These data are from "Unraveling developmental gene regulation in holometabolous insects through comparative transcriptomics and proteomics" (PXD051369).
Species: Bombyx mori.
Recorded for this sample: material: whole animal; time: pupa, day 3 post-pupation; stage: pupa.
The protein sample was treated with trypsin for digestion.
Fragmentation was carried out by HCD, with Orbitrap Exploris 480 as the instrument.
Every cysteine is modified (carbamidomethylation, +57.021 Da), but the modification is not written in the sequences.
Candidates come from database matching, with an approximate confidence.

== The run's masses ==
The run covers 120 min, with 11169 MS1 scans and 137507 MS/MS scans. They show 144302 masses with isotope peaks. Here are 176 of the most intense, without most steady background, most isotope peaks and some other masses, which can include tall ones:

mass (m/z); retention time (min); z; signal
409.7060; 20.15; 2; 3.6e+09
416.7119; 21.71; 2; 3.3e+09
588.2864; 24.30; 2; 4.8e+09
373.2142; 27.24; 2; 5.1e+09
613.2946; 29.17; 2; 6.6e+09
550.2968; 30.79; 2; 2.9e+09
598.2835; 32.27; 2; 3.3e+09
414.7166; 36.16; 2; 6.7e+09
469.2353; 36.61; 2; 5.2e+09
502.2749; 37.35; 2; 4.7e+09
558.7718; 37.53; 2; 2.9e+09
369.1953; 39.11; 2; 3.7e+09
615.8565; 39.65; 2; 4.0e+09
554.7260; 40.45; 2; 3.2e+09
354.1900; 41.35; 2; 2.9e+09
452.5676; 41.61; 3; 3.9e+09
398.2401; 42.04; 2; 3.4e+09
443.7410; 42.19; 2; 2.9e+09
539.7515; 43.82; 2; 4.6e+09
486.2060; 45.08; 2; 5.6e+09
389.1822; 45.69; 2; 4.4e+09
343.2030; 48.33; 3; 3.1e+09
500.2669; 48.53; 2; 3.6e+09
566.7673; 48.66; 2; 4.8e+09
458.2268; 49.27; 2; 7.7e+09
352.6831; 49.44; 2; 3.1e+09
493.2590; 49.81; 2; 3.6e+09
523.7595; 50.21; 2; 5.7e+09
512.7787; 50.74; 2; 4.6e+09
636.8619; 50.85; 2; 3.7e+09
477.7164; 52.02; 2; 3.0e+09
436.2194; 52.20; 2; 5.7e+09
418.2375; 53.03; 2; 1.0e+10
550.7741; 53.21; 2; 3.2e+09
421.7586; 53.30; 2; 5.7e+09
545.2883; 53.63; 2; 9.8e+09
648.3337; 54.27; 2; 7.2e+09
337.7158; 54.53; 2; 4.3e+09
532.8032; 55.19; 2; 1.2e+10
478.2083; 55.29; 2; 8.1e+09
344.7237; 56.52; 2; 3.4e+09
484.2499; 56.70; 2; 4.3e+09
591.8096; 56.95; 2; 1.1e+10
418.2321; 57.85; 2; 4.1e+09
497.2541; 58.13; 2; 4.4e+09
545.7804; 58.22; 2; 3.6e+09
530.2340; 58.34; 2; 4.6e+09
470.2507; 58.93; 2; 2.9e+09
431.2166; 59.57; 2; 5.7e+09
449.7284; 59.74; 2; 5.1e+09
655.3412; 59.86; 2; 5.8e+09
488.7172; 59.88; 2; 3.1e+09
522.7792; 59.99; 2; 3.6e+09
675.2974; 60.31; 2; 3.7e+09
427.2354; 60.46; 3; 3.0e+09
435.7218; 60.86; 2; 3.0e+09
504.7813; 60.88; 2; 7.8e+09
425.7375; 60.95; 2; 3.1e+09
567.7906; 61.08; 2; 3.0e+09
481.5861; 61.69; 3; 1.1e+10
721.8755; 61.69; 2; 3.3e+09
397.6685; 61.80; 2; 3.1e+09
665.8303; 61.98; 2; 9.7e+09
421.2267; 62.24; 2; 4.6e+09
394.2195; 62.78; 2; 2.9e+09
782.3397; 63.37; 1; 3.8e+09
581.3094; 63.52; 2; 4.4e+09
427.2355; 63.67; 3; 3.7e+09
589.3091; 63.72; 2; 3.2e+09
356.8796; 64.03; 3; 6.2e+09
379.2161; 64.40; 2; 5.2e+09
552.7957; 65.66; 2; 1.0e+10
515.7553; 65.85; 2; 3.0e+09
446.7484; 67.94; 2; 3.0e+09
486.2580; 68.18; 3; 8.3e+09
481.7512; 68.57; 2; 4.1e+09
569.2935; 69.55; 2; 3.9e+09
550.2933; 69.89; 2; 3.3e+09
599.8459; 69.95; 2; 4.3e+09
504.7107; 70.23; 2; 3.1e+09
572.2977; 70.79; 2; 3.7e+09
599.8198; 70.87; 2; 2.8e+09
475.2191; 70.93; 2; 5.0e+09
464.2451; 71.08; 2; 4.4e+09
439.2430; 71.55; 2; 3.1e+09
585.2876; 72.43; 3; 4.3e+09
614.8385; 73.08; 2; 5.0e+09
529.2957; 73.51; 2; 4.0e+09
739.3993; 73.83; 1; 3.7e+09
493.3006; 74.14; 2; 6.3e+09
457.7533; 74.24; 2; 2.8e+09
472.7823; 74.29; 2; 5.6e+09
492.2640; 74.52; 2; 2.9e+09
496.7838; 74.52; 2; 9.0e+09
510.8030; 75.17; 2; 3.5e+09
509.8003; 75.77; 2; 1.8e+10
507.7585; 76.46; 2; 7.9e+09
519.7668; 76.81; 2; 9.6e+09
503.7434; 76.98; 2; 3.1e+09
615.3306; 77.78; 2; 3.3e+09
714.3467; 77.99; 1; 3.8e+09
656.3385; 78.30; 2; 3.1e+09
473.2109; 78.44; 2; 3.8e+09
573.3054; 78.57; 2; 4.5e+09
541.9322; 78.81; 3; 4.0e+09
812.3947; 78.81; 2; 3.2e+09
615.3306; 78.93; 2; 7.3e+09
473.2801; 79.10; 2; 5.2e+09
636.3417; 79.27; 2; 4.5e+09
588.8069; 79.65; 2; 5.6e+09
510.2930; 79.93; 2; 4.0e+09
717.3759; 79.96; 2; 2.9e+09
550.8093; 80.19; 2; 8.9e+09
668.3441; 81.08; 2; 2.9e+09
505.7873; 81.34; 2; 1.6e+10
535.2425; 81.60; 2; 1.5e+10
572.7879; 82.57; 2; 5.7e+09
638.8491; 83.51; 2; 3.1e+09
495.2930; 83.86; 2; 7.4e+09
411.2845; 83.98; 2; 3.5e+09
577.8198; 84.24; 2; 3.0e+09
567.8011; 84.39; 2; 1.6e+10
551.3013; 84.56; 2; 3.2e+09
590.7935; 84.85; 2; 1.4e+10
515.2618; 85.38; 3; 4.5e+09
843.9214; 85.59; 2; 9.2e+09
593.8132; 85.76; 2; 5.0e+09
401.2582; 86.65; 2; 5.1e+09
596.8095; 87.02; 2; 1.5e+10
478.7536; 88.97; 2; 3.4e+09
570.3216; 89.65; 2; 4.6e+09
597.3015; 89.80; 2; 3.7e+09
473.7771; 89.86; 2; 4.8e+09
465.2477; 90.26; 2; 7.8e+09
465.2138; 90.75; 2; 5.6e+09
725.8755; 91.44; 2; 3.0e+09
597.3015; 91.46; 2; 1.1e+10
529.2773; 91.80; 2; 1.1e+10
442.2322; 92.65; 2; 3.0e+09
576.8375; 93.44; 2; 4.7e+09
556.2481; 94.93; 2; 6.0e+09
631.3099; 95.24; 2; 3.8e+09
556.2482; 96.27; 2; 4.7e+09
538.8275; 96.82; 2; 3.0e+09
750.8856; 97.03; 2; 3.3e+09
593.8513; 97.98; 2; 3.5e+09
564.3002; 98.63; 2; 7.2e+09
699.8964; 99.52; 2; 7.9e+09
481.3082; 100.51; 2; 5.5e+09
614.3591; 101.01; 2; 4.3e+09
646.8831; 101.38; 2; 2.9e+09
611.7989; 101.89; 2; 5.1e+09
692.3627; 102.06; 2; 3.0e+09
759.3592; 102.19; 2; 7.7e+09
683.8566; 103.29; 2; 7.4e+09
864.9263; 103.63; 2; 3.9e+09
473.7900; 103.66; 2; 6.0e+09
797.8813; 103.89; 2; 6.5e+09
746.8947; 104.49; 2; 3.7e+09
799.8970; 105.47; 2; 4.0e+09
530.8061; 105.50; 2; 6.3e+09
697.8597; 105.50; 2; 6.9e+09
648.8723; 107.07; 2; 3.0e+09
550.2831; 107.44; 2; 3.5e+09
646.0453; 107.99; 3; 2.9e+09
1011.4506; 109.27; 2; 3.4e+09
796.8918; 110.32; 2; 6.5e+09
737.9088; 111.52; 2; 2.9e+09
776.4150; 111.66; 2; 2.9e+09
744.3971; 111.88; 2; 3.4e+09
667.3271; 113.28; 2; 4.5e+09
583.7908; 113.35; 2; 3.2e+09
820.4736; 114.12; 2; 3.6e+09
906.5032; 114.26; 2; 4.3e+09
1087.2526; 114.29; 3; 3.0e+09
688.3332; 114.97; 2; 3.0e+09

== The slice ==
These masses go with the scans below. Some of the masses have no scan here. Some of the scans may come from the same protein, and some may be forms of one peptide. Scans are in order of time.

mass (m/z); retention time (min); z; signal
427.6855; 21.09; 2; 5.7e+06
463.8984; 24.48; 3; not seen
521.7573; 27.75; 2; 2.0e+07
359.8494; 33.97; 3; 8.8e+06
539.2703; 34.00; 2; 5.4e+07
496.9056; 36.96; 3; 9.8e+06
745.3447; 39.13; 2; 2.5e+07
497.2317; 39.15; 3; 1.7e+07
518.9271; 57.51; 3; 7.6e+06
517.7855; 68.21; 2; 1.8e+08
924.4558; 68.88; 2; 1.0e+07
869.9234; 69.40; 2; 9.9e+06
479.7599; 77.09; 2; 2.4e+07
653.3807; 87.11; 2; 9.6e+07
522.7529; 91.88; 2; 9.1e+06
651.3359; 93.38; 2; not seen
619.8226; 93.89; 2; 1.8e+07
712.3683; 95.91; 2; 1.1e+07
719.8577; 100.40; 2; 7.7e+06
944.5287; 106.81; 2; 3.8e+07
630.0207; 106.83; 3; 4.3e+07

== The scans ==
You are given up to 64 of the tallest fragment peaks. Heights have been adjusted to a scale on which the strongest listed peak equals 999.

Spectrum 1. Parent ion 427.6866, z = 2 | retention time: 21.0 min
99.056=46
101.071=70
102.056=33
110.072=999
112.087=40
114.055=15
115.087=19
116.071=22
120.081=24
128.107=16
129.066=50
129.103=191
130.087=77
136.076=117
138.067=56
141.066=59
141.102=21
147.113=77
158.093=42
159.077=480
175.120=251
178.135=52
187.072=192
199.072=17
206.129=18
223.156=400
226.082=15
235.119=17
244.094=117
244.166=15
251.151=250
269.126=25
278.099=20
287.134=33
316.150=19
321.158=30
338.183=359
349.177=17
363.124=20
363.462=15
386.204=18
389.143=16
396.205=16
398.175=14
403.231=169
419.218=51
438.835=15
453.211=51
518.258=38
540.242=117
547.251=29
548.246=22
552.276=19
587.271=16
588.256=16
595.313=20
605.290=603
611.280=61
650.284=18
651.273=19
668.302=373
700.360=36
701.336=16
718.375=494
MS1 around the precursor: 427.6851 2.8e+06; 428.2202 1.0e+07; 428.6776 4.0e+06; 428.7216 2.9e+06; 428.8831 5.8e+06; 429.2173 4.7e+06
Fragment assignments: 175.120 is y1+ +R, 338.183 is y2+ +Y, 453.211 is y3+ +D, 540.242 is y4+ +S, 611.280 is y5+ +A, 668.302 is y6+ +G, 187.072 is b2+ +DA, 244.094 is b3+ +G, 158.093 is y1-NH3+, 321.158 is y2-NH3+, 651.273 is y6-NH3+, 226.082 is b3-H2O+, 159.077 is a2+, 287.134 is internal AGAS, 112.087 is imm R-NH3, 136.076 is imm Y
Best match: DAGASDYR (confidence 0.99)
Source protein: Hydroxylysine kinase (A0A8R2RBW7)
Probable second peptide in the scan: HLSDVER (2+), giving 251.151 is b2+, 403.231 is y3+, 518.258 is y4+, 552.276 is b5+, 605.290 is y5+, 718.375 is y6+

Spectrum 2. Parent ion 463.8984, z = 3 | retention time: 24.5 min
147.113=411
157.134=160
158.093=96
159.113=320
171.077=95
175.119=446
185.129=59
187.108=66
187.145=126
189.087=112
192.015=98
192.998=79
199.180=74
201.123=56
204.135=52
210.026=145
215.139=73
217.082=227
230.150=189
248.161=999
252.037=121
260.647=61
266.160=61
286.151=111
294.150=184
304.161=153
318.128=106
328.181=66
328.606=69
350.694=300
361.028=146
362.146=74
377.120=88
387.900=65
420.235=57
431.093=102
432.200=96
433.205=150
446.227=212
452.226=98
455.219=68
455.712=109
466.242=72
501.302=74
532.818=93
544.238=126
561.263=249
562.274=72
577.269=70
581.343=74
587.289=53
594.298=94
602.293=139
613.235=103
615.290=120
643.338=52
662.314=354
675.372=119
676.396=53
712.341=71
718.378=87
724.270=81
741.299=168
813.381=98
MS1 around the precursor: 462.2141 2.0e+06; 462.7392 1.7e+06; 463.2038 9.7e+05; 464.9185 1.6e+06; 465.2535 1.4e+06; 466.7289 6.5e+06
Fragment assignments: 175.119 is y1+ +R, 304.161 is y2+ +E, 433.205 is y3+ +E, 561.263 is y4+ +Q, 662.314 is y5+ +T, 266.160 is b2+ +HK, 452.226 is b4+ +GE, 615.290 is b5+ +Y, 158.093 is y1-NH3+, 286.151 is y2-H2O+, 544.238 is y4-NH3+
Best match: HKGEYLTQEER (confidence 0.99)
Source protein: Neurexin-4 (A0A8R2C8H8)

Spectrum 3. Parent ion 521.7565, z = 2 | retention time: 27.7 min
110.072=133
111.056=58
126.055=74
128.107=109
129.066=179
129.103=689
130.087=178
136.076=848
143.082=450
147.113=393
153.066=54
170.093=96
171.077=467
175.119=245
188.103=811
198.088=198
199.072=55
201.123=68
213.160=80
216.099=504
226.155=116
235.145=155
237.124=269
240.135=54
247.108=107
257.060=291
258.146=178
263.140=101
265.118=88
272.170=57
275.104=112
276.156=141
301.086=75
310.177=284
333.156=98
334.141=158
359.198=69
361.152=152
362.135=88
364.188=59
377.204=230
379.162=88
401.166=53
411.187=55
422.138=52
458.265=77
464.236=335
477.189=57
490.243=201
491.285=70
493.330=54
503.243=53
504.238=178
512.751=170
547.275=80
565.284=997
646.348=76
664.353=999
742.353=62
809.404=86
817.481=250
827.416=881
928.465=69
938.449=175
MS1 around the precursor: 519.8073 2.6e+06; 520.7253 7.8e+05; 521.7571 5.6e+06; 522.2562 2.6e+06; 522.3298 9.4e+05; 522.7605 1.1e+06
Fragment assignments: 147.113 is y1+ +K, 276.156 is y2+ +E, 377.204 is y3+ +T, 464.236 is y4+ +S, 565.284 is y5+ +T, 664.353 is y6+ +V, 827.416 is y7+ +Y, 928.465 is y8+ +T, 216.099 is b2+ +NT, 379.162 is b3+ +Y, 129.103 is y1-H2O+, 130.087 is y1-NH3+, 258.146 is y2-H2O+, 547.275 is y5-H2O+, 646.348 is y6-H2O+, 809.404 is y7-H2O+, 198.088 is b2-H2O+, 199.072 is b2-NH3+, 361.152 is b3-H2O+, 362.135 is b3-NH3+, 188.103 is a2+, 512.751 is parent-H2O++, 201.123 is internal VT, 235.145 is internal YV-CO, 237.124 is internal TY-CO, 247.108 is internal TY-H2O, 263.140 is internal YV, 265.118 is internal TY, 364.188 is internal TYV, 136.076 is imm Y
Best match: NTYVTSTEK (confidence 0.99)
Source protein: Hydroxylysine kinase (A0A8R2RBW7)

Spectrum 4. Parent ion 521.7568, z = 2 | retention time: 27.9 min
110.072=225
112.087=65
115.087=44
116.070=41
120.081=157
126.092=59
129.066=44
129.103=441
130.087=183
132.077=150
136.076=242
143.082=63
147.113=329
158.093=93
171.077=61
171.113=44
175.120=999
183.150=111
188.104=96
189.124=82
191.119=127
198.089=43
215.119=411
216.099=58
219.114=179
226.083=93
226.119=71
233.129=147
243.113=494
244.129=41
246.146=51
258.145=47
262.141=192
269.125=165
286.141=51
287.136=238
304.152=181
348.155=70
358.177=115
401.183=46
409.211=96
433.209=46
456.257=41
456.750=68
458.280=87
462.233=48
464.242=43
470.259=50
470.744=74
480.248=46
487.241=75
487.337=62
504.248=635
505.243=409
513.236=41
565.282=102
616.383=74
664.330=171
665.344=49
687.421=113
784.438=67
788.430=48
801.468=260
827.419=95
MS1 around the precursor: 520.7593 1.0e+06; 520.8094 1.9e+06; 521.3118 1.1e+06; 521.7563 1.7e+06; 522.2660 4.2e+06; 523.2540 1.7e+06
The same precursor as scan 3 and at about the same time. The peaks in common include scan 3's b2+, y1+, y4+, y5+ and y7+.
Fragment assignments: 147.113 is y1+ +K, 464.242 is y4+ +STE, 565.282 is y5+ +T, 827.419 is y7+ +YV, 216.099 is b2+ +NT, 129.103 is y1-H2O+, 130.087 is y1-NH3+, 258.145 is y2-H2O+, 198.089 is b2-H2O+, 188.104 is a2+, 136.076 is imm Y
Best match: NTYVTSTEK (confidence 0.90)
Source protein: Hydroxylysine kinase (A0A8R2RBW7)

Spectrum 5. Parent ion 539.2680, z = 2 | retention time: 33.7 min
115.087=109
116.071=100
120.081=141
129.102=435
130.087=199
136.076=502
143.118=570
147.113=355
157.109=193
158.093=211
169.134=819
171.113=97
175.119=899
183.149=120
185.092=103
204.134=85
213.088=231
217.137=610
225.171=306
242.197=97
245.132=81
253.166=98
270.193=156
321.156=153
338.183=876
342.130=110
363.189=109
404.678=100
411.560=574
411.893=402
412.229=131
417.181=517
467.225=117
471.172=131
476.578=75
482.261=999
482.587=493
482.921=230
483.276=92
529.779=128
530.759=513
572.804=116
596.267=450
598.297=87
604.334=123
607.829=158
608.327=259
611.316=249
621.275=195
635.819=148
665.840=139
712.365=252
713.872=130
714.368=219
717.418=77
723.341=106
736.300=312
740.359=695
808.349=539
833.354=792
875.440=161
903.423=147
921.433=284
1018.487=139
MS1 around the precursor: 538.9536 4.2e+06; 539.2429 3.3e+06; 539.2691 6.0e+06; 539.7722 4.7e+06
Fragment assignments: 175.119 is y1+ +R, 338.183 is y2+ +Y, 467.225 is y3+ +E, 596.267 is y4+ +E, 808.349 is y6+ +PD, 404.678 is y6++, 921.433 is y7+ +L, 270.193 is b2+ +RL, 611.316 is b5+ +PDE, 740.359 is b6+ +E, 903.423 is b7+ +Y, 157.109 is y1-H2O+, 158.093 is y1-NH3+, 321.156 is y2-NH3+, 253.166 is b2-NH3+, 242.197 is a2+, 712.365 is a6+, 530.759 is parent-NH3++, 342.130 is internal PDE, 471.172 is internal PDEE, 136.076 is imm Y
Best match: RLPDEEYR (confidence 0.90)
Source protein: Hydroxylysine kinase (A0A8R2RBW7)

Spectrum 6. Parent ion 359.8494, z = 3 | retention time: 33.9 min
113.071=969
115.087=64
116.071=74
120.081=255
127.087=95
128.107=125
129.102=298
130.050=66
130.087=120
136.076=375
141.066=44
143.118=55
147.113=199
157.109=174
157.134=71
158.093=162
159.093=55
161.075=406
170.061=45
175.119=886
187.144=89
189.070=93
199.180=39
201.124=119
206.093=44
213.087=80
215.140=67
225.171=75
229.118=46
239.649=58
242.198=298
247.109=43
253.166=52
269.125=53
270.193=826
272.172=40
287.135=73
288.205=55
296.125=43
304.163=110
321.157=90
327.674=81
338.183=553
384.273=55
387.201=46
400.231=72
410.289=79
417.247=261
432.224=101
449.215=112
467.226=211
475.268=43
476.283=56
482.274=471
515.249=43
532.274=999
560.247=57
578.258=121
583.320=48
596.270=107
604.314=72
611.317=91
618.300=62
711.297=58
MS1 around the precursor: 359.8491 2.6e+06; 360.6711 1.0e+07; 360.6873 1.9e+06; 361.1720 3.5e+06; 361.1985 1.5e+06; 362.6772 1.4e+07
Same neutral mass as scan 5, in a different charge state and at about the same time. Shared peaks include that scan's b2+, b5+, y1+, y2+, y3+ and y4+.
Fragment assignments: 175.119 is y1+ +R, 338.183 is y2+ +Y, 467.226 is y3+ +E, 596.270 is y4+ +E, 711.297 is y5+ +D, 270.193 is b2+ +RL, 482.274 is b4+ +PD, 611.317 is b5+ +E, 157.109 is y1-H2O+, 158.093 is y1-NH3+, 321.157 is y2-NH3+, 449.215 is y3-H2O+, 578.258 is y4-H2O+, 253.166 is b2-NH3+, 127.087 is b2-NH3++, 242.198 is a2+, 583.320 is a5+, 213.087 is internal PD, 136.076 is imm Y
Best match: RLPDEEYR (confidence 0.99)
Source protein: Hydroxylysine kinase (A0A8R2RBW7)

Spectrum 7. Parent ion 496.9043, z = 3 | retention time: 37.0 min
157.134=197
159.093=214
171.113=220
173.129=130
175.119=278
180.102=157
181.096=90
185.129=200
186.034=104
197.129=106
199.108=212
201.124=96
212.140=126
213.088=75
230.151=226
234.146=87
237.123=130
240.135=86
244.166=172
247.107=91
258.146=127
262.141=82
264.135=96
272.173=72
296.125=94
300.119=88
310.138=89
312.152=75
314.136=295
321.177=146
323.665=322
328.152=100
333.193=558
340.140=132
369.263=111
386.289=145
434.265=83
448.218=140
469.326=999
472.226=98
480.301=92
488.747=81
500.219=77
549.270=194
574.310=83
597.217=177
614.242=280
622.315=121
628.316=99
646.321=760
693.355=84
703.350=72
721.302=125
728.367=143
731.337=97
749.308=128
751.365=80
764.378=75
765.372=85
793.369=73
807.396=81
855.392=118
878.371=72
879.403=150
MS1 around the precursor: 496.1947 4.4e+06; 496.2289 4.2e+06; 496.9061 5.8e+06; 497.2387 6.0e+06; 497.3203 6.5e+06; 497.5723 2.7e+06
Fragment assignments: 333.193 is y2+ +WK, 448.218 is y3+ +D, 549.270 is y4+ +T, 646.321 is y5+ +P, 323.665 is y5++, 230.151 is b2+ +TK, 728.367 is b7+, 628.316 is y5-H2O+, 212.140 is b2-H2O+, 296.125 is internal DPT-H2O, 314.136 is internal DPT, 328.152 is internal PTE, 500.219 is internal PTDW, 614.242 is internal PTENGD, 159.093 is imm W
Best match: TKPTENGDPTDWK (confidence 0.95)
Source protein: Hydroxylysine kinase (A0A8R2RBW7)

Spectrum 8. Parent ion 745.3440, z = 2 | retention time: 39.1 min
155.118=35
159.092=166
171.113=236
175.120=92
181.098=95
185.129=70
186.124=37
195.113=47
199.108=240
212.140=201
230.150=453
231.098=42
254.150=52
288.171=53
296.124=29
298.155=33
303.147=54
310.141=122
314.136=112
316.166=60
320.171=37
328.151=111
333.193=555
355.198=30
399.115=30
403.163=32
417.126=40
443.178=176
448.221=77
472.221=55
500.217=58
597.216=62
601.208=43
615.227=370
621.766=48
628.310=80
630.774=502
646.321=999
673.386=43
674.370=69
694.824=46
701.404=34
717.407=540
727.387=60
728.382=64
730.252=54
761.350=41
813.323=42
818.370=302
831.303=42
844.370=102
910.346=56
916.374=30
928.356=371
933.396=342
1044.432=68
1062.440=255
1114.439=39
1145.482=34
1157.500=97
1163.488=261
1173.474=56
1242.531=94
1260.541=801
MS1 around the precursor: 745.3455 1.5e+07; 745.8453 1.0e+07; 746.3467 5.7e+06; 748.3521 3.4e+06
Compared with scan 7, this peptide measures about 0.98 Da heavier. Recurring here: scan 7's b2+, y2+, y3+ and y5+.
Fragment assignments: 333.193 is y2+ +WK, 448.221 is y3+ +D, 646.321 is y5+ +PT, 761.350 is y6+ +D, 818.370 is y7+ +G, 933.396 is y8+ +N[Deamidated], 1062.440 is y9+ +E, 1163.488 is y10+ +T, 1260.541 is y11+ +P, 630.774 is y11++, 694.824 is y12++ +K, 230.150 is b2+ +TK, 844.370 is b8+, 1157.500 is b11+ +PTD, 316.166 is y2-NH3+, 628.310 is y5-H2O+, 916.374 is y8-NH3+, 1044.432 is y9-H2O+, 1145.482 is y10-H2O+, 1242.531 is y11-H2O+, 621.766 is y11-H2O++, 212.140 is b2-H2O+, 328.151 is b6-NH3++, 171.113 is internal PT-CO, 181.098 is internal PT-H2O, 199.108 is internal PT, 231.098 is internal TE, 296.124 is internal DPT-H2O, 314.136 is internal DPT, 403.163 is internal TDW, 417.126 is internal EN[Deamidated]GD, 443.178 is internal PTEN[Deamidated], 500.217 is internal PTDW, 615.227 is internal PTEN[Deamidated]GD, 159.092 is imm W
Best match: TKPTEN[Deamidated]GDPTDWK (confidence 0.99)
Source protein: Hydroxylysine kinase (A0A8R2RBW7)

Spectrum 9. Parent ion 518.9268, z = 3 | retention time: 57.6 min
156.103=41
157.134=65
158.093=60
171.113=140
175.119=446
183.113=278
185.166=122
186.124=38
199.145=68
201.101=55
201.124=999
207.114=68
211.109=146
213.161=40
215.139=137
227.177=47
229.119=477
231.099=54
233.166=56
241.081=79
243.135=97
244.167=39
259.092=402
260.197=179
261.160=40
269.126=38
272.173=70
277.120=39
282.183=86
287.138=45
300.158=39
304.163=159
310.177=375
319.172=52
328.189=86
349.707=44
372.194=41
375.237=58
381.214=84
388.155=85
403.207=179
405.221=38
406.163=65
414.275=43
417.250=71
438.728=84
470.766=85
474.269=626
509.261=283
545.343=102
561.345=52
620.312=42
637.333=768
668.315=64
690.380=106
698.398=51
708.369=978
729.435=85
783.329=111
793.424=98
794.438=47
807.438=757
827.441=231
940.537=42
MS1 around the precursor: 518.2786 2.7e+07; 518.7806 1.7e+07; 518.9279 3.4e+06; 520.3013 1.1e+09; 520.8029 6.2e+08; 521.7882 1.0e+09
Fragment assignments: 175.119 is y1+ +R, 304.163 is y2+ +E, 417.250 is y3+ +I, 690.380 is y6+ +SVS, 827.441 is y7+ +H, 300.158 is b3+ +LAD, 158.093 is y1-NH3+, 287.138 is y2-NH3+, 405.221 is y7-H2O++, 157.134 is a2+
Best match: LADNQWHSVSIER (confidence 0.90)
Source protein: Neurexin-4 (A0A8R2C8H8)
Probable second peptide in the scan: EVVAYGLER (2+), giving 229.119 is b2+, 328.189 is b3+, 474.269 is y4+, 637.333 is y5+, 708.369 is y6+, 807.438 is y7+

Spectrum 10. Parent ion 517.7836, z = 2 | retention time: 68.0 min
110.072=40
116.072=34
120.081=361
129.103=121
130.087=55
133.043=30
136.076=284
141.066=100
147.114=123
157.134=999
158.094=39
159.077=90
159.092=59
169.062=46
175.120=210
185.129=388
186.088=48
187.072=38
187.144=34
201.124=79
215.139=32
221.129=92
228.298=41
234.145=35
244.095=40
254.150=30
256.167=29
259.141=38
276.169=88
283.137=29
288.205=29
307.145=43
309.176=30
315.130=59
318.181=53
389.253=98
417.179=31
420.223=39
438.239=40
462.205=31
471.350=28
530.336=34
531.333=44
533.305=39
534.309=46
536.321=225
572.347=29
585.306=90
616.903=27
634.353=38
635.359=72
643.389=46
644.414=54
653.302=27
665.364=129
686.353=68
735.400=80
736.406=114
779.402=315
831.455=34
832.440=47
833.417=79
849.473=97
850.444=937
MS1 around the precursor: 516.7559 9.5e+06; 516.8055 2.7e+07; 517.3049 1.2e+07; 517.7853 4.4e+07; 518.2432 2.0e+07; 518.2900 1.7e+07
Fragment assignments: 175.120 is y1+ +R, 276.169 is y2+ +T, 389.253 is y3+ +L, 536.321 is y4+ +F, 665.364 is y5+ +E, 779.402 is y6+ +N, 850.444 is y7+ +A, 185.129 is b2+ +AI, 256.167 is b3+ +A, 158.094 is y1-NH3+, 259.141 is y2-NH3+, 832.440 is y7-H2O+, 833.417 is y7-NH3+, 157.134 is a2+, 186.088 is internal AN, 187.144 is internal LT-CO, 215.139 is internal LT, 244.095 is internal NE, 315.130 is internal ANE, 120.081 is imm F
Best match: AIANEFLTR (confidence 0.98)
Source protein: Hydroxylysine kinase (A0A8R2RBW7)

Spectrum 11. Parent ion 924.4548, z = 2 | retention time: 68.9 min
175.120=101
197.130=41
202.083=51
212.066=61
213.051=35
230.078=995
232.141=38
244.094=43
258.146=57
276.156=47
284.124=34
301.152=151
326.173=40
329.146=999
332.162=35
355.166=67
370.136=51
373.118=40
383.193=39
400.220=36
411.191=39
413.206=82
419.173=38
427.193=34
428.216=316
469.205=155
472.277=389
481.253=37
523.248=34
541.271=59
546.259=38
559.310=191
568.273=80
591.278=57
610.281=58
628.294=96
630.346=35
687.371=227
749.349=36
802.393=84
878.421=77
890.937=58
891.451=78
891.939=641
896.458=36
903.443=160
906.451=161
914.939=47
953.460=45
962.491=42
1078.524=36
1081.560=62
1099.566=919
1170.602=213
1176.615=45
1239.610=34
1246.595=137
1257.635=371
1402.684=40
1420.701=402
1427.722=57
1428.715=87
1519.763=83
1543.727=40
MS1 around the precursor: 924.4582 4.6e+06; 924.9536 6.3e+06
Fragment assignments: 276.156 is y2+ +EK, 472.277 is y4+ +PV, 559.310 is y5+ +S, 630.346 is y6+ +A, 687.371 is y7+ +G, 802.393 is y8+ +D, 903.443 is y9+ +T, 1099.566 is y11+ +PV, 1170.602 is y12+ +A, 1257.635 is y13+ +S, 1420.701 is y14+ +Y, 1519.763 is y15+ +V, 230.078 is b2+ +DN, 329.146 is b3+ +V, 428.216 is b4+ +V, 591.278 is b5+ +Y, 749.349 is b7+ +SA, 258.146 is y2-H2O+, 1081.560 is y11-H2O+, 1402.684 is y14-H2O+, 212.066 is b2-H2O+, 213.051 is b2-NH3+, 411.191 is b4-NH3+, 202.083 is a2+, 301.152 is a3+, 400.220 is a4+, 197.130 is internal PV, 244.094 is internal DGA, 326.173 is internal PVE, 413.206 is internal PVTD
Best match: DNVVYSAPVTDGASPVEK (confidence 0.99)
Source protein: Integrin alpha-PS1 (A0A8R2AQY8)

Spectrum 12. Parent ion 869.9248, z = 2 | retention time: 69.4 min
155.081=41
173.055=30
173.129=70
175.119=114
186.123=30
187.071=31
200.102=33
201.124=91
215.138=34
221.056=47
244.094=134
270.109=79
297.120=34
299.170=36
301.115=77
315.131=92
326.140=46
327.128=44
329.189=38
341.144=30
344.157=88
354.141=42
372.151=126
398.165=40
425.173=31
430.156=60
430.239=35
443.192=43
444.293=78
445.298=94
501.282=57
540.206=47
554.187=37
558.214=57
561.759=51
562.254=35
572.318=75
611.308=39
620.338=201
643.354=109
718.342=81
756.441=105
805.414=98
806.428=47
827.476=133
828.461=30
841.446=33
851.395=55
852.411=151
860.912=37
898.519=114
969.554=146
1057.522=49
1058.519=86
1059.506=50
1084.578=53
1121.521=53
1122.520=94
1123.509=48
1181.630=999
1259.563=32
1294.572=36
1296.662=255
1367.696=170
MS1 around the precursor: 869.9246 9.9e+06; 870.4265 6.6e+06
Fragment assignments: 175.119 is y1+ +R, 329.189 is y3+ +GP, 430.239 is y4+ +T, 501.282 is y5+ +A, 572.318 is y6+ +A, 643.354 is y7+ +A, 756.441 is y8+ +L, 827.476 is y9+ +A, 898.519 is y10+ +A, 969.554 is y11+ +A, 1084.578 is y12+ +D, 1181.630 is y13+ +P, 1296.662 is y14+ +D, 1367.696 is y15+ +A, 244.094 is b3+ +GAD, 301.115 is b4+ +G, 372.151 is b5+ +A, 443.192 is b6+ +A, 558.214 is b7+ +D, 354.141 is b5-H2O+, 425.173 is b6-H2O+, 540.206 is b7-H2O+, 344.157 is a5+, 860.912 is parent-H2O++, 155.081 is internal GP, 173.055 is internal DG, 187.071 is internal AD, 200.102 is internal GAA, 315.131 is internal ADGA
Best match: GADGAADPDAAALAAATGPR (confidence 0.99)
Source protein: Neurexin-4 (A0A8R2C8H8)

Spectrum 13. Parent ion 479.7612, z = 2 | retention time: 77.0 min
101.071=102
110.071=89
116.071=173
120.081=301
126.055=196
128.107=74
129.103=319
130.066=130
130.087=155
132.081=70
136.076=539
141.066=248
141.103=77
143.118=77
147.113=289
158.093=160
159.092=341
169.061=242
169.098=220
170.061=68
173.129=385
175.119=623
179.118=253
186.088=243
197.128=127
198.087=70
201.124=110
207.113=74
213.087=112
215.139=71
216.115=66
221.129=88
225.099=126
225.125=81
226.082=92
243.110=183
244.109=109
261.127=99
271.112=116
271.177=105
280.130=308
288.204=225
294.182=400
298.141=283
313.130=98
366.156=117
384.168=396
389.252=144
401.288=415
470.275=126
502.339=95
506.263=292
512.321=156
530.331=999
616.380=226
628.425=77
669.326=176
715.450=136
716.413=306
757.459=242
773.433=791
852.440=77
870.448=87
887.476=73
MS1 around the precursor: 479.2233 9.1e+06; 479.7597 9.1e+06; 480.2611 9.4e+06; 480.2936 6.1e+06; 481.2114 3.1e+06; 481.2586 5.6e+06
Fragment assignments: 175.119 is y1+ +R, 288.204 is y2+ +L, 401.288 is y3+ +L, 530.331 is y4+ +E, 716.413 is y5+ +W, 773.433 is y6+ +G, 887.476 is y7+ +N, 186.088 is b2+ +AN, 243.110 is b3+ +G, 271.177 is y2-NH3+, 512.321 is y4-H2O+, 870.448 is y7-NH3+, 169.061 is b2-NH3+, 225.099 is b3-H2O+, 226.082 is b3-NH3+, 158.093 is a2+, 159.092 is imm W
Best match: ANGWELLR (confidence 0.99)
Source protein: Hydroxylysine kinase (A0A8R2RBW7)

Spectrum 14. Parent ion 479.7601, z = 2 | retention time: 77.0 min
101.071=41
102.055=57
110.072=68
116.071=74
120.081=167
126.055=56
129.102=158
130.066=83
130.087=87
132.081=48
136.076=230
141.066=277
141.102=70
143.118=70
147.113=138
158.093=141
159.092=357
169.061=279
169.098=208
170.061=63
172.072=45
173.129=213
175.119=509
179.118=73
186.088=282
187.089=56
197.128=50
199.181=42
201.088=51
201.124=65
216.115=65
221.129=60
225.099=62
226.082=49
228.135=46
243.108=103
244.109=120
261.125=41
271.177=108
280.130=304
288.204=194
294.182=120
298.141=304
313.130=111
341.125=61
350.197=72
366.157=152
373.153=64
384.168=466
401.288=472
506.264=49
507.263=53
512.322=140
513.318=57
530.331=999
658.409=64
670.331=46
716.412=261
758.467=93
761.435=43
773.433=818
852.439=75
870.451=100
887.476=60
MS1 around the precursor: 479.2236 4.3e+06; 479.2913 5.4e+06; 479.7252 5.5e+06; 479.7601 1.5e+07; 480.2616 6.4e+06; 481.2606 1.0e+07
Same precursor as scan 13 and at about the same time. Recurring here: that scan's b3+, y1+, y2+, y3+, y4+, y5+, y6+ and y7+.
Fragment assignments: 175.119 is y1+ +R, 288.204 is y2+ +L, 401.288 is y3+ +L, 530.331 is y4+ +E, 716.412 is y5+ +W, 773.433 is y6+ +G, 887.476 is y7+ +N, 186.088 is b2+ +AN, 243.108 is b3+ +G, 271.177 is y2-NH3+, 512.322 is y4-H2O+, 350.197 is y5-NH3++, 870.451 is y7-NH3+, 169.061 is b2-NH3+, 225.099 is b3-H2O+, 226.082 is b3-NH3+, 158.093 is a2+, 172.072 is internal NG, 216.115 is internal GW-CO, 244.109 is internal GW, 373.153 is internal GWE, 102.055 is imm E, 159.092 is imm W
Best match: ANGWELLR (confidence 0.99)
Source protein: Hydroxylysine kinase (A0A8R2RBW7)

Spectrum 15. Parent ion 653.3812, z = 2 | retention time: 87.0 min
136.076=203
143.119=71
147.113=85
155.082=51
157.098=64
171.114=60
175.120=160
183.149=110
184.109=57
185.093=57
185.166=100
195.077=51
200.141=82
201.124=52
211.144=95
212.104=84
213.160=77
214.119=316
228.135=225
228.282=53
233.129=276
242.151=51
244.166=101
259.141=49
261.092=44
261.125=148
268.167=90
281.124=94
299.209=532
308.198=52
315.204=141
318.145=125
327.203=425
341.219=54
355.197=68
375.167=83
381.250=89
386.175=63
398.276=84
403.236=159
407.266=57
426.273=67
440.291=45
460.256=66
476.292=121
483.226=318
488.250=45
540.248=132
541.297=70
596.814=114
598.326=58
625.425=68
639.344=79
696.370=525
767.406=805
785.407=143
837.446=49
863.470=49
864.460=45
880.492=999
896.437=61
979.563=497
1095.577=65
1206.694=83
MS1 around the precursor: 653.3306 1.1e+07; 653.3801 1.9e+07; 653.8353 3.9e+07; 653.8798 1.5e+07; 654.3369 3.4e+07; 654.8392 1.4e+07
Fragment assignments: 175.120 is y1+ +R, 639.344 is y5+, 696.370 is y6+ +G, 767.406 is y7+ +A, 880.492 is y8+ +L, 979.563 is y9+ +V, 1206.694 is y12+ +GGL, 157.098 is b2+ +VG, 214.119 is b3+ +G, 327.203 is b4+ +L, 426.273 is b5+ +V, 259.141 is y2-NH3+, 863.470 is y8-NH3+, 299.209 is a4+, 398.276 is a5+, 143.119 is internal GL-CO, 171.114 is internal GL, 185.166 is internal LV-CO, 201.124 is internal TV, 213.160 is internal LV, 228.135 is internal GGL, 242.151 is internal LAG, 341.219 is internal VLAG, 136.076 is imm Y
Best match: VGGLVLAGYTVTR (confidence 0.99)
Source protein: Hydroxylysine kinase (A0A8R2RBW7)

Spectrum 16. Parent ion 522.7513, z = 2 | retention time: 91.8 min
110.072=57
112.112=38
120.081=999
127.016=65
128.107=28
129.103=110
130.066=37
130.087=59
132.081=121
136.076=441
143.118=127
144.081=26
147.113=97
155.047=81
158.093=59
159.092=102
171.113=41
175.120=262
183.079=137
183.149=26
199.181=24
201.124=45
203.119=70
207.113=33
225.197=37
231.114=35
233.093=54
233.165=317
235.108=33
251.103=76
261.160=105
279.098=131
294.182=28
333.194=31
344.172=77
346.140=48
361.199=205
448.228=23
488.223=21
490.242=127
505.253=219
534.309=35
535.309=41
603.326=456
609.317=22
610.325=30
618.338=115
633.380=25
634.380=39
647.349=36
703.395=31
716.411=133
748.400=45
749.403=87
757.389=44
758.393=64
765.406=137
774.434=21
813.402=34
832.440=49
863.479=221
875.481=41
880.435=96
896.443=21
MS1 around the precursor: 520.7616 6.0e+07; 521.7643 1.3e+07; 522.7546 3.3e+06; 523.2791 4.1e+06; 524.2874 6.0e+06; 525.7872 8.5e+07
Fragment assignments: 175.120 is y1+ +R, 361.199 is y2+ +W, 448.228 is y3+ +S, 505.253 is y4+ +G, 618.338 is y5+ +L, 765.406 is y6+ +F, 880.435 is y7+ +D, 279.098 is b2+ +YD, 158.093 is y1-NH3+, 344.172 is y2-NH3+, 488.223 is y4-NH3+, 251.103 is a2+, 143.118 is internal LG-CO, 171.113 is internal LG, 233.165 is internal FL-CO, 261.160 is internal FL, 120.081 is imm F, 136.076 is imm Y, 159.092 is imm W
Best match: YDFLGSWR via the M+1 peak (confidence 0.99)
Source protein: Neurexin-4 (A0A8R2C8H8)

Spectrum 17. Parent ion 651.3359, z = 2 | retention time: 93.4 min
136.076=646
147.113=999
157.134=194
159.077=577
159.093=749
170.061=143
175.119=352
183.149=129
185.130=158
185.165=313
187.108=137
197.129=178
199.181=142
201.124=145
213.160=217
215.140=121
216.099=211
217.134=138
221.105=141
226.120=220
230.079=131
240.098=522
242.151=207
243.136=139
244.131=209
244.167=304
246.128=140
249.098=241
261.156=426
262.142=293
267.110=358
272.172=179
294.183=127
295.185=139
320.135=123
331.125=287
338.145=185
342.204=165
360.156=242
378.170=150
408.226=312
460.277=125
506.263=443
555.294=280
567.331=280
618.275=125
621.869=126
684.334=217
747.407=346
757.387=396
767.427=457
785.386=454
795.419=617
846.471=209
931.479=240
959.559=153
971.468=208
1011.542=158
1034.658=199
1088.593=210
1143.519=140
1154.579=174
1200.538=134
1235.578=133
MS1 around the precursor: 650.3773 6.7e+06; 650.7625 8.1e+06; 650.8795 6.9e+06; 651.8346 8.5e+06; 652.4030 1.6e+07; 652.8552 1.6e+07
Fragment assignments: 147.113 is y1+ +K, 460.277 is y4+ +ALE, 931.479 is y8+, 240.098 is b2-H2O+
Best match: [Acetyl]-SQLDNLEALEK (confidence 0.55) / none of these (confidence 0.45)
Source protein: LIM zinc-binding domain-containing protein (101747095, A0A8R2ALU1), if the peptide is right
Probable second peptide in the scan: TGGDWTEFFNK (2+), giving 159.077 is b2+, 216.099 is b3+, 261.156 is y2+, 331.125 is b4+, 408.226 is y3+, 555.294 is y4+, 684.334 is y5+, 785.386 is y6+, 971.468 is y7+, 1200.538 is y10+

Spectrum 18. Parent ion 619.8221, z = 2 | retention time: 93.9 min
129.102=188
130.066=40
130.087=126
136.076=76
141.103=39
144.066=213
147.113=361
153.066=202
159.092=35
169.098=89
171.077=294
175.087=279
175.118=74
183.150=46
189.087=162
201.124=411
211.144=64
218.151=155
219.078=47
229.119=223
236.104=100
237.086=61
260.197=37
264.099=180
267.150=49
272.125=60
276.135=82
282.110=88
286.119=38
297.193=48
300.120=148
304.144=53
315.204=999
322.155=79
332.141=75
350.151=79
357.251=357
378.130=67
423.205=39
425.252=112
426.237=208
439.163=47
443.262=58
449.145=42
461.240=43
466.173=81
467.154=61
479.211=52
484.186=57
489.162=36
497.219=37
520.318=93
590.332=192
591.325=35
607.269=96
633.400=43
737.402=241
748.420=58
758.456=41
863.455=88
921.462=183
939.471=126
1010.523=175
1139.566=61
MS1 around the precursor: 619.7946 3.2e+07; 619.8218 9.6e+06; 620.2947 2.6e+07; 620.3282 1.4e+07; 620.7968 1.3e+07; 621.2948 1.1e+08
Fragment assignments: 147.113 is y1+ +K, 260.197 is y2+ +L, 357.251 is y3+ +P, 520.318 is y4+ +Y, 633.400 is y5+ +I, 748.420 is y6+ +D, 863.455 is y7+ +D, 1010.523 is y8+ +F, 1139.566 is y9+ +E, 229.119 is b2+ +VE, 129.102 is y1-H2O+, 130.087 is y1-NH3+, 201.124 is a2+, 378.130 is internal FDD, 136.076 is imm Y
Best match: VEFDDIYPLK (confidence 0.99)
Source protein: Neurexin-4 (A0A8R2C8H8)

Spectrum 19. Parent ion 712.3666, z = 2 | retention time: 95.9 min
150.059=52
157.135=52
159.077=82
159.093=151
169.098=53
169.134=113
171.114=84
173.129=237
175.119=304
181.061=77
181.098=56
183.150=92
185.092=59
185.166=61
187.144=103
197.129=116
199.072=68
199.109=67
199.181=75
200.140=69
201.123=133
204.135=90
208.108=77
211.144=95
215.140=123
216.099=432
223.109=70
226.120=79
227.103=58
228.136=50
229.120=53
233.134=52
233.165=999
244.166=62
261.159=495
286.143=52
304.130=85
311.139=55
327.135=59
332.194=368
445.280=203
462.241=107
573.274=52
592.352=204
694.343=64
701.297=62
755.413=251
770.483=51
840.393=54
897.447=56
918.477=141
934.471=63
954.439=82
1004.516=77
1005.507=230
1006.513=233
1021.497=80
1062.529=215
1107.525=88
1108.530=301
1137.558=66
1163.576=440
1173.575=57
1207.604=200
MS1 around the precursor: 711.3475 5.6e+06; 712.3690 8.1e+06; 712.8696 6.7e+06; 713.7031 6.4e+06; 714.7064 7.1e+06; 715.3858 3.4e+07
Fragment assignments: 204.135 is y2+ +GK, 332.194 is y4+ +AG, 445.280 is y5+ +I, 592.352 is y6+ +F, 755.413 is y7+ +Y, 918.477 is y8+ +Y, 1005.507 is y9+ +S, 1062.529 is y10+ +G, 261.159 is b2+ +FL, 1163.576 is b10+, 233.165 is a2+, 159.077 is internal TG, 187.144 is internal LT-CO, 197.129 is internal LT-H2O, 215.140 is internal LT, 311.139 is internal YF, 327.135 is internal YY, 1006.513 is y9+ isotope
Best match: FLTGSYYFIAGGK (confidence 0.99)
Source protein: Neurexin-4 (A0A8R2C8H8)

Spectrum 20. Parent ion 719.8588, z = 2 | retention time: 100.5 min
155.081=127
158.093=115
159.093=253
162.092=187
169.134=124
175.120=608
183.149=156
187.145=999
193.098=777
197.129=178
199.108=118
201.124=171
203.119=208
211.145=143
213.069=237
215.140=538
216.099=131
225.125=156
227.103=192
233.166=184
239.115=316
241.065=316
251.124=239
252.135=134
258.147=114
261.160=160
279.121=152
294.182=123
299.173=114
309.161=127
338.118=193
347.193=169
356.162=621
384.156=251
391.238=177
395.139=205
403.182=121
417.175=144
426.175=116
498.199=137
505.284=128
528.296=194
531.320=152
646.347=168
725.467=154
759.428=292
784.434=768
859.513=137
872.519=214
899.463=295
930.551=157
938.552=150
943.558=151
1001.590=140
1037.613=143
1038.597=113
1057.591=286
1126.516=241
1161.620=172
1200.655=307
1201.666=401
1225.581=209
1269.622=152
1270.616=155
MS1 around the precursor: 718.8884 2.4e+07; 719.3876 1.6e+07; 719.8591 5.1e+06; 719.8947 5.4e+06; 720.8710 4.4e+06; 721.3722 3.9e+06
Fragment assignments: 294.182 is y2+ +FK, 391.238 is y3+ +P, 505.284 is y4+ +N, 215.140 is b2+ +TI, 197.129 is b2-H2O+, 187.145 is a2+
Best match: TIVSCMLENPFK (confidence 0.45) / none of these (confidence 0.55)
Source protein: Integrin alpha-PS1 (A0A8R2AQY8), if the peptide is right

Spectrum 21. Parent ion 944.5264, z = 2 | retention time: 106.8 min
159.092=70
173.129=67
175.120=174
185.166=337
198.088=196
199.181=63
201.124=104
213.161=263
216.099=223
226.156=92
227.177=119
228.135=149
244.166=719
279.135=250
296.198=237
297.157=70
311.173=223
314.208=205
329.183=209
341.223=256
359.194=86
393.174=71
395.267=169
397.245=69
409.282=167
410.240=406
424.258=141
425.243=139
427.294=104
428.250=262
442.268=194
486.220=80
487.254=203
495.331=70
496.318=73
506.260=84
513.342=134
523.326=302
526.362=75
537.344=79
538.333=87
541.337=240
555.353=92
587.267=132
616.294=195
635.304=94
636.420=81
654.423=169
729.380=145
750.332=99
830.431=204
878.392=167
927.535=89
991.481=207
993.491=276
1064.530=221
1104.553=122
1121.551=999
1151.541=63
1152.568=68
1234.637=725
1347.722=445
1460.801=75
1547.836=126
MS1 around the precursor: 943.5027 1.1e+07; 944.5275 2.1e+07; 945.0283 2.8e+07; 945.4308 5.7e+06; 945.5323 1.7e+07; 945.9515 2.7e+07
Fragment assignments: 244.166 is y2+ +PK, 359.194 is y3+ +D, 487.254 is y4+ +Q, 616.294 is y5+ +E, 729.380 is y6+ +L, 830.431 is y7+ +T, 993.491 is y8+ +Y, 1064.530 is y9+ +A, 1121.551 is y10+ +G, 1234.637 is y11+ +L, 1347.722 is y12+ +I, 1460.801 is y13+ +L, 1547.836 is y14+ +S, 213.161 is b2+ +LV, 341.223 is b3+ +Q, 428.250 is b4+ +S, 541.337 is b5+ +L, 654.423 is b6+ +I, 226.156 is y2-H2O+, 410.240 is b4-H2O+, 523.326 is b5-H2O+, 185.166 is a2+, 513.342 is a5+, 173.129 is internal SL-CO, 198.088 is internal QS-H2O, 199.181 is internal LI-CO, 201.124 is internal SL, 216.099 is internal QS, 227.177 is internal LI, 228.135 is internal VQ, 296.198 is internal SLI-H2O, 311.173 is internal QSL-H2O, 314.208 is internal SLI, 329.183 is internal QSL, 427.294 is internal SLIL, 442.268 is internal QSLI, 486.220 is internal LEQD
Best match: LVQSLILGAYTLEQDPK (confidence 0.99)
Source protein: Hydroxylysine kinase (A0A8R2RBW7)

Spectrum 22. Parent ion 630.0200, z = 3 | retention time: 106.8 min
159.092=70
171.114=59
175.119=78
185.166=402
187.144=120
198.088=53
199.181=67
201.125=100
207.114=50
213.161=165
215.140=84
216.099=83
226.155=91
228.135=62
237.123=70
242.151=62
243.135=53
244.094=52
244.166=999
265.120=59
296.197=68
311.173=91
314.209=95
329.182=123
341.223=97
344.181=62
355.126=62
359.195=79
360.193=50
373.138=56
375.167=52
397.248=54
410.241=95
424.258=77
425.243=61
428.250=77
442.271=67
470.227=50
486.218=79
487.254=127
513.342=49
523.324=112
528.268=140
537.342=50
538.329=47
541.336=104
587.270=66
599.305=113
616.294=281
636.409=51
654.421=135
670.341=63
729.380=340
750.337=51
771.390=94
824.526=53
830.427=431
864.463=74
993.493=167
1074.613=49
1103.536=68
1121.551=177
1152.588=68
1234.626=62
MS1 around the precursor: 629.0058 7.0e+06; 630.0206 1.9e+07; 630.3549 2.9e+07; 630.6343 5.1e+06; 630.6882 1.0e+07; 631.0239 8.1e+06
The same neutral mass as scan 21, in a different charge state and at about the same time. Recurring here: scan 21's y3+, y4+, y5+, y6+, y7+, y8+, y10+ and y11+.
Fragment assignments: 244.166 is y2+ +PK, 359.195 is y3+ +D, 487.254 is y4+ +Q, 616.294 is y5+ +E, 729.380 is y6+ +L, 830.427 is y7+ +T, 993.493 is y8+ +Y, 1121.551 is y10+ +GA, 1234.626 is y11+ +L, 213.161 is b2+ +LV, 341.223 is b3+ +Q, 428.250 is b4+ +S, 541.336 is b5+ +L, 654.421 is b6+ +I, 824.526 is b8+ +LG, 226.155 is y2-H2O+, 470.227 is y4-NH3+, 1103.536 is y10-H2O+, 410.241 is b4-H2O+, 523.324 is b5-H2O+, 636.409 is b6-H2O+, 185.166 is a2+, 513.342 is a5+, 171.114 is internal LG, 187.144 is internal TL-CO, 198.088 is internal QS-H2O, 201.125 is internal SL, 215.140 is internal TL, 216.099 is internal QS, 228.135 is internal VQ, 237.123 is internal YT-CO, 242.151 is internal LGA, 243.135 is internal LE, 244.094 is internal QD, 265.120 is internal YT, 296.197 is internal SLI-H2O, 311.173 is internal QSL-H2O, 314.209 is internal SLI, 329.182 is internal QSL, 344.181 is internal TLE, 355.126 is internal EQD-H2O, 373.138 is internal EQD, 486.218 is internal LEQD
Best match: LVQSLILGAYTLEQDPK (confidence 0.99)
Source protein: Hydroxylysine kinase (A0A8R2RBW7)

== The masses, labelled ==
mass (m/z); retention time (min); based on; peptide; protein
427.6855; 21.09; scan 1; DAGASDYR; Hydroxylysine kinase (A0A8R2RBW7)
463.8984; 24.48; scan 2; HKGEYLTQEER; Neurexin-4 (A0A8R2C8H8)
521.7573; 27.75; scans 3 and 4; NTYVTSTEK; Hydroxylysine kinase (A0A8R2RBW7)
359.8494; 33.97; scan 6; RLPDEEYR; Hydroxylysine kinase (A0A8R2RBW7)
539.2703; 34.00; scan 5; RLPDEEYR; Hydroxylysine kinase (A0A8R2RBW7)
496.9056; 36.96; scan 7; TKPTENGDPTDWK; Hydroxylysine kinase (A0A8R2RBW7)
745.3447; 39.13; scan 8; TKPTEN[Deamidated]GDPTDWK; Hydroxylysine kinase (A0A8R2RBW7)
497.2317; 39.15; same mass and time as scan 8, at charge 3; TKPTEN[Deamidated]GDPTDWK; Hydroxylysine kinase (A0A8R2RBW7)
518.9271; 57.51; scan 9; LADNQWHSVSIER; Neurexin-4 (A0A8R2C8H8)
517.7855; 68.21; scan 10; AIANEFLTR; Hydroxylysine kinase (A0A8R2RBW7)
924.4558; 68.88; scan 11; DNVVYSAPVTDGASPVEK; Integrin alpha-PS1 (A0A8R2AQY8)
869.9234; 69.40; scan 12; GADGAADPDAAALAAATGPR; Neurexin-4 (A0A8R2C8H8)
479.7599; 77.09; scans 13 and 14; ANGWELLR; Hydroxylysine kinase (A0A8R2RBW7)
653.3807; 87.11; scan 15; VGGLVLAGYTVTR; Hydroxylysine kinase (A0A8R2RBW7)
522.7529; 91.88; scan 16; YDFLGSWR via the M+1 peak; Neurexin-4 (A0A8R2C8H8)
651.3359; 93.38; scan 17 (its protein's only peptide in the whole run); [Acetyl]-SQLDNLEALEK (uncertain); LIM zinc-binding domain-containing protein (A0A8R2ALU1), if the peptide is right (rests on one peptide)
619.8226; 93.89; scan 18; VEFDDIYPLK; Neurexin-4 (A0A8R2C8H8)
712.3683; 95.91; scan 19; FLTGSYYFIAGGK; Neurexin-4 (A0A8R2C8H8)
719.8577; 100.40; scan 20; TIVSCMLENPFK (only a guess); Integrin alpha-PS1 (A0A8R2AQY8), if the peptide is right
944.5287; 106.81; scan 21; LVQSLILGAYTLEQDPK; Hydroxylysine kinase (A0A8R2RBW7)
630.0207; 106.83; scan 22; LVQSLILGAYTLEQDPK; Hydroxylysine kinase (A0A8R2RBW7)

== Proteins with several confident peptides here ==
- Scans 1, 3, 4, 5, 6, 7, 8, 10, 13, 14, 15, 21 and 22: 8 peptides of Hydroxylysine kinase (A0A8R2RBW7). These scans cover residues 239-246, 281-301, 311-344 and 349-370 of its 371 residues.
- Scans 2, 9, 12, 16, 18 and 19: 6 peptides of Neurexin-4 (A0A8R2C8H8). These scans cover residues 473-485, 865-877, 1005-1012, 1142-1151 and 1236-1266 of its 1275 residues.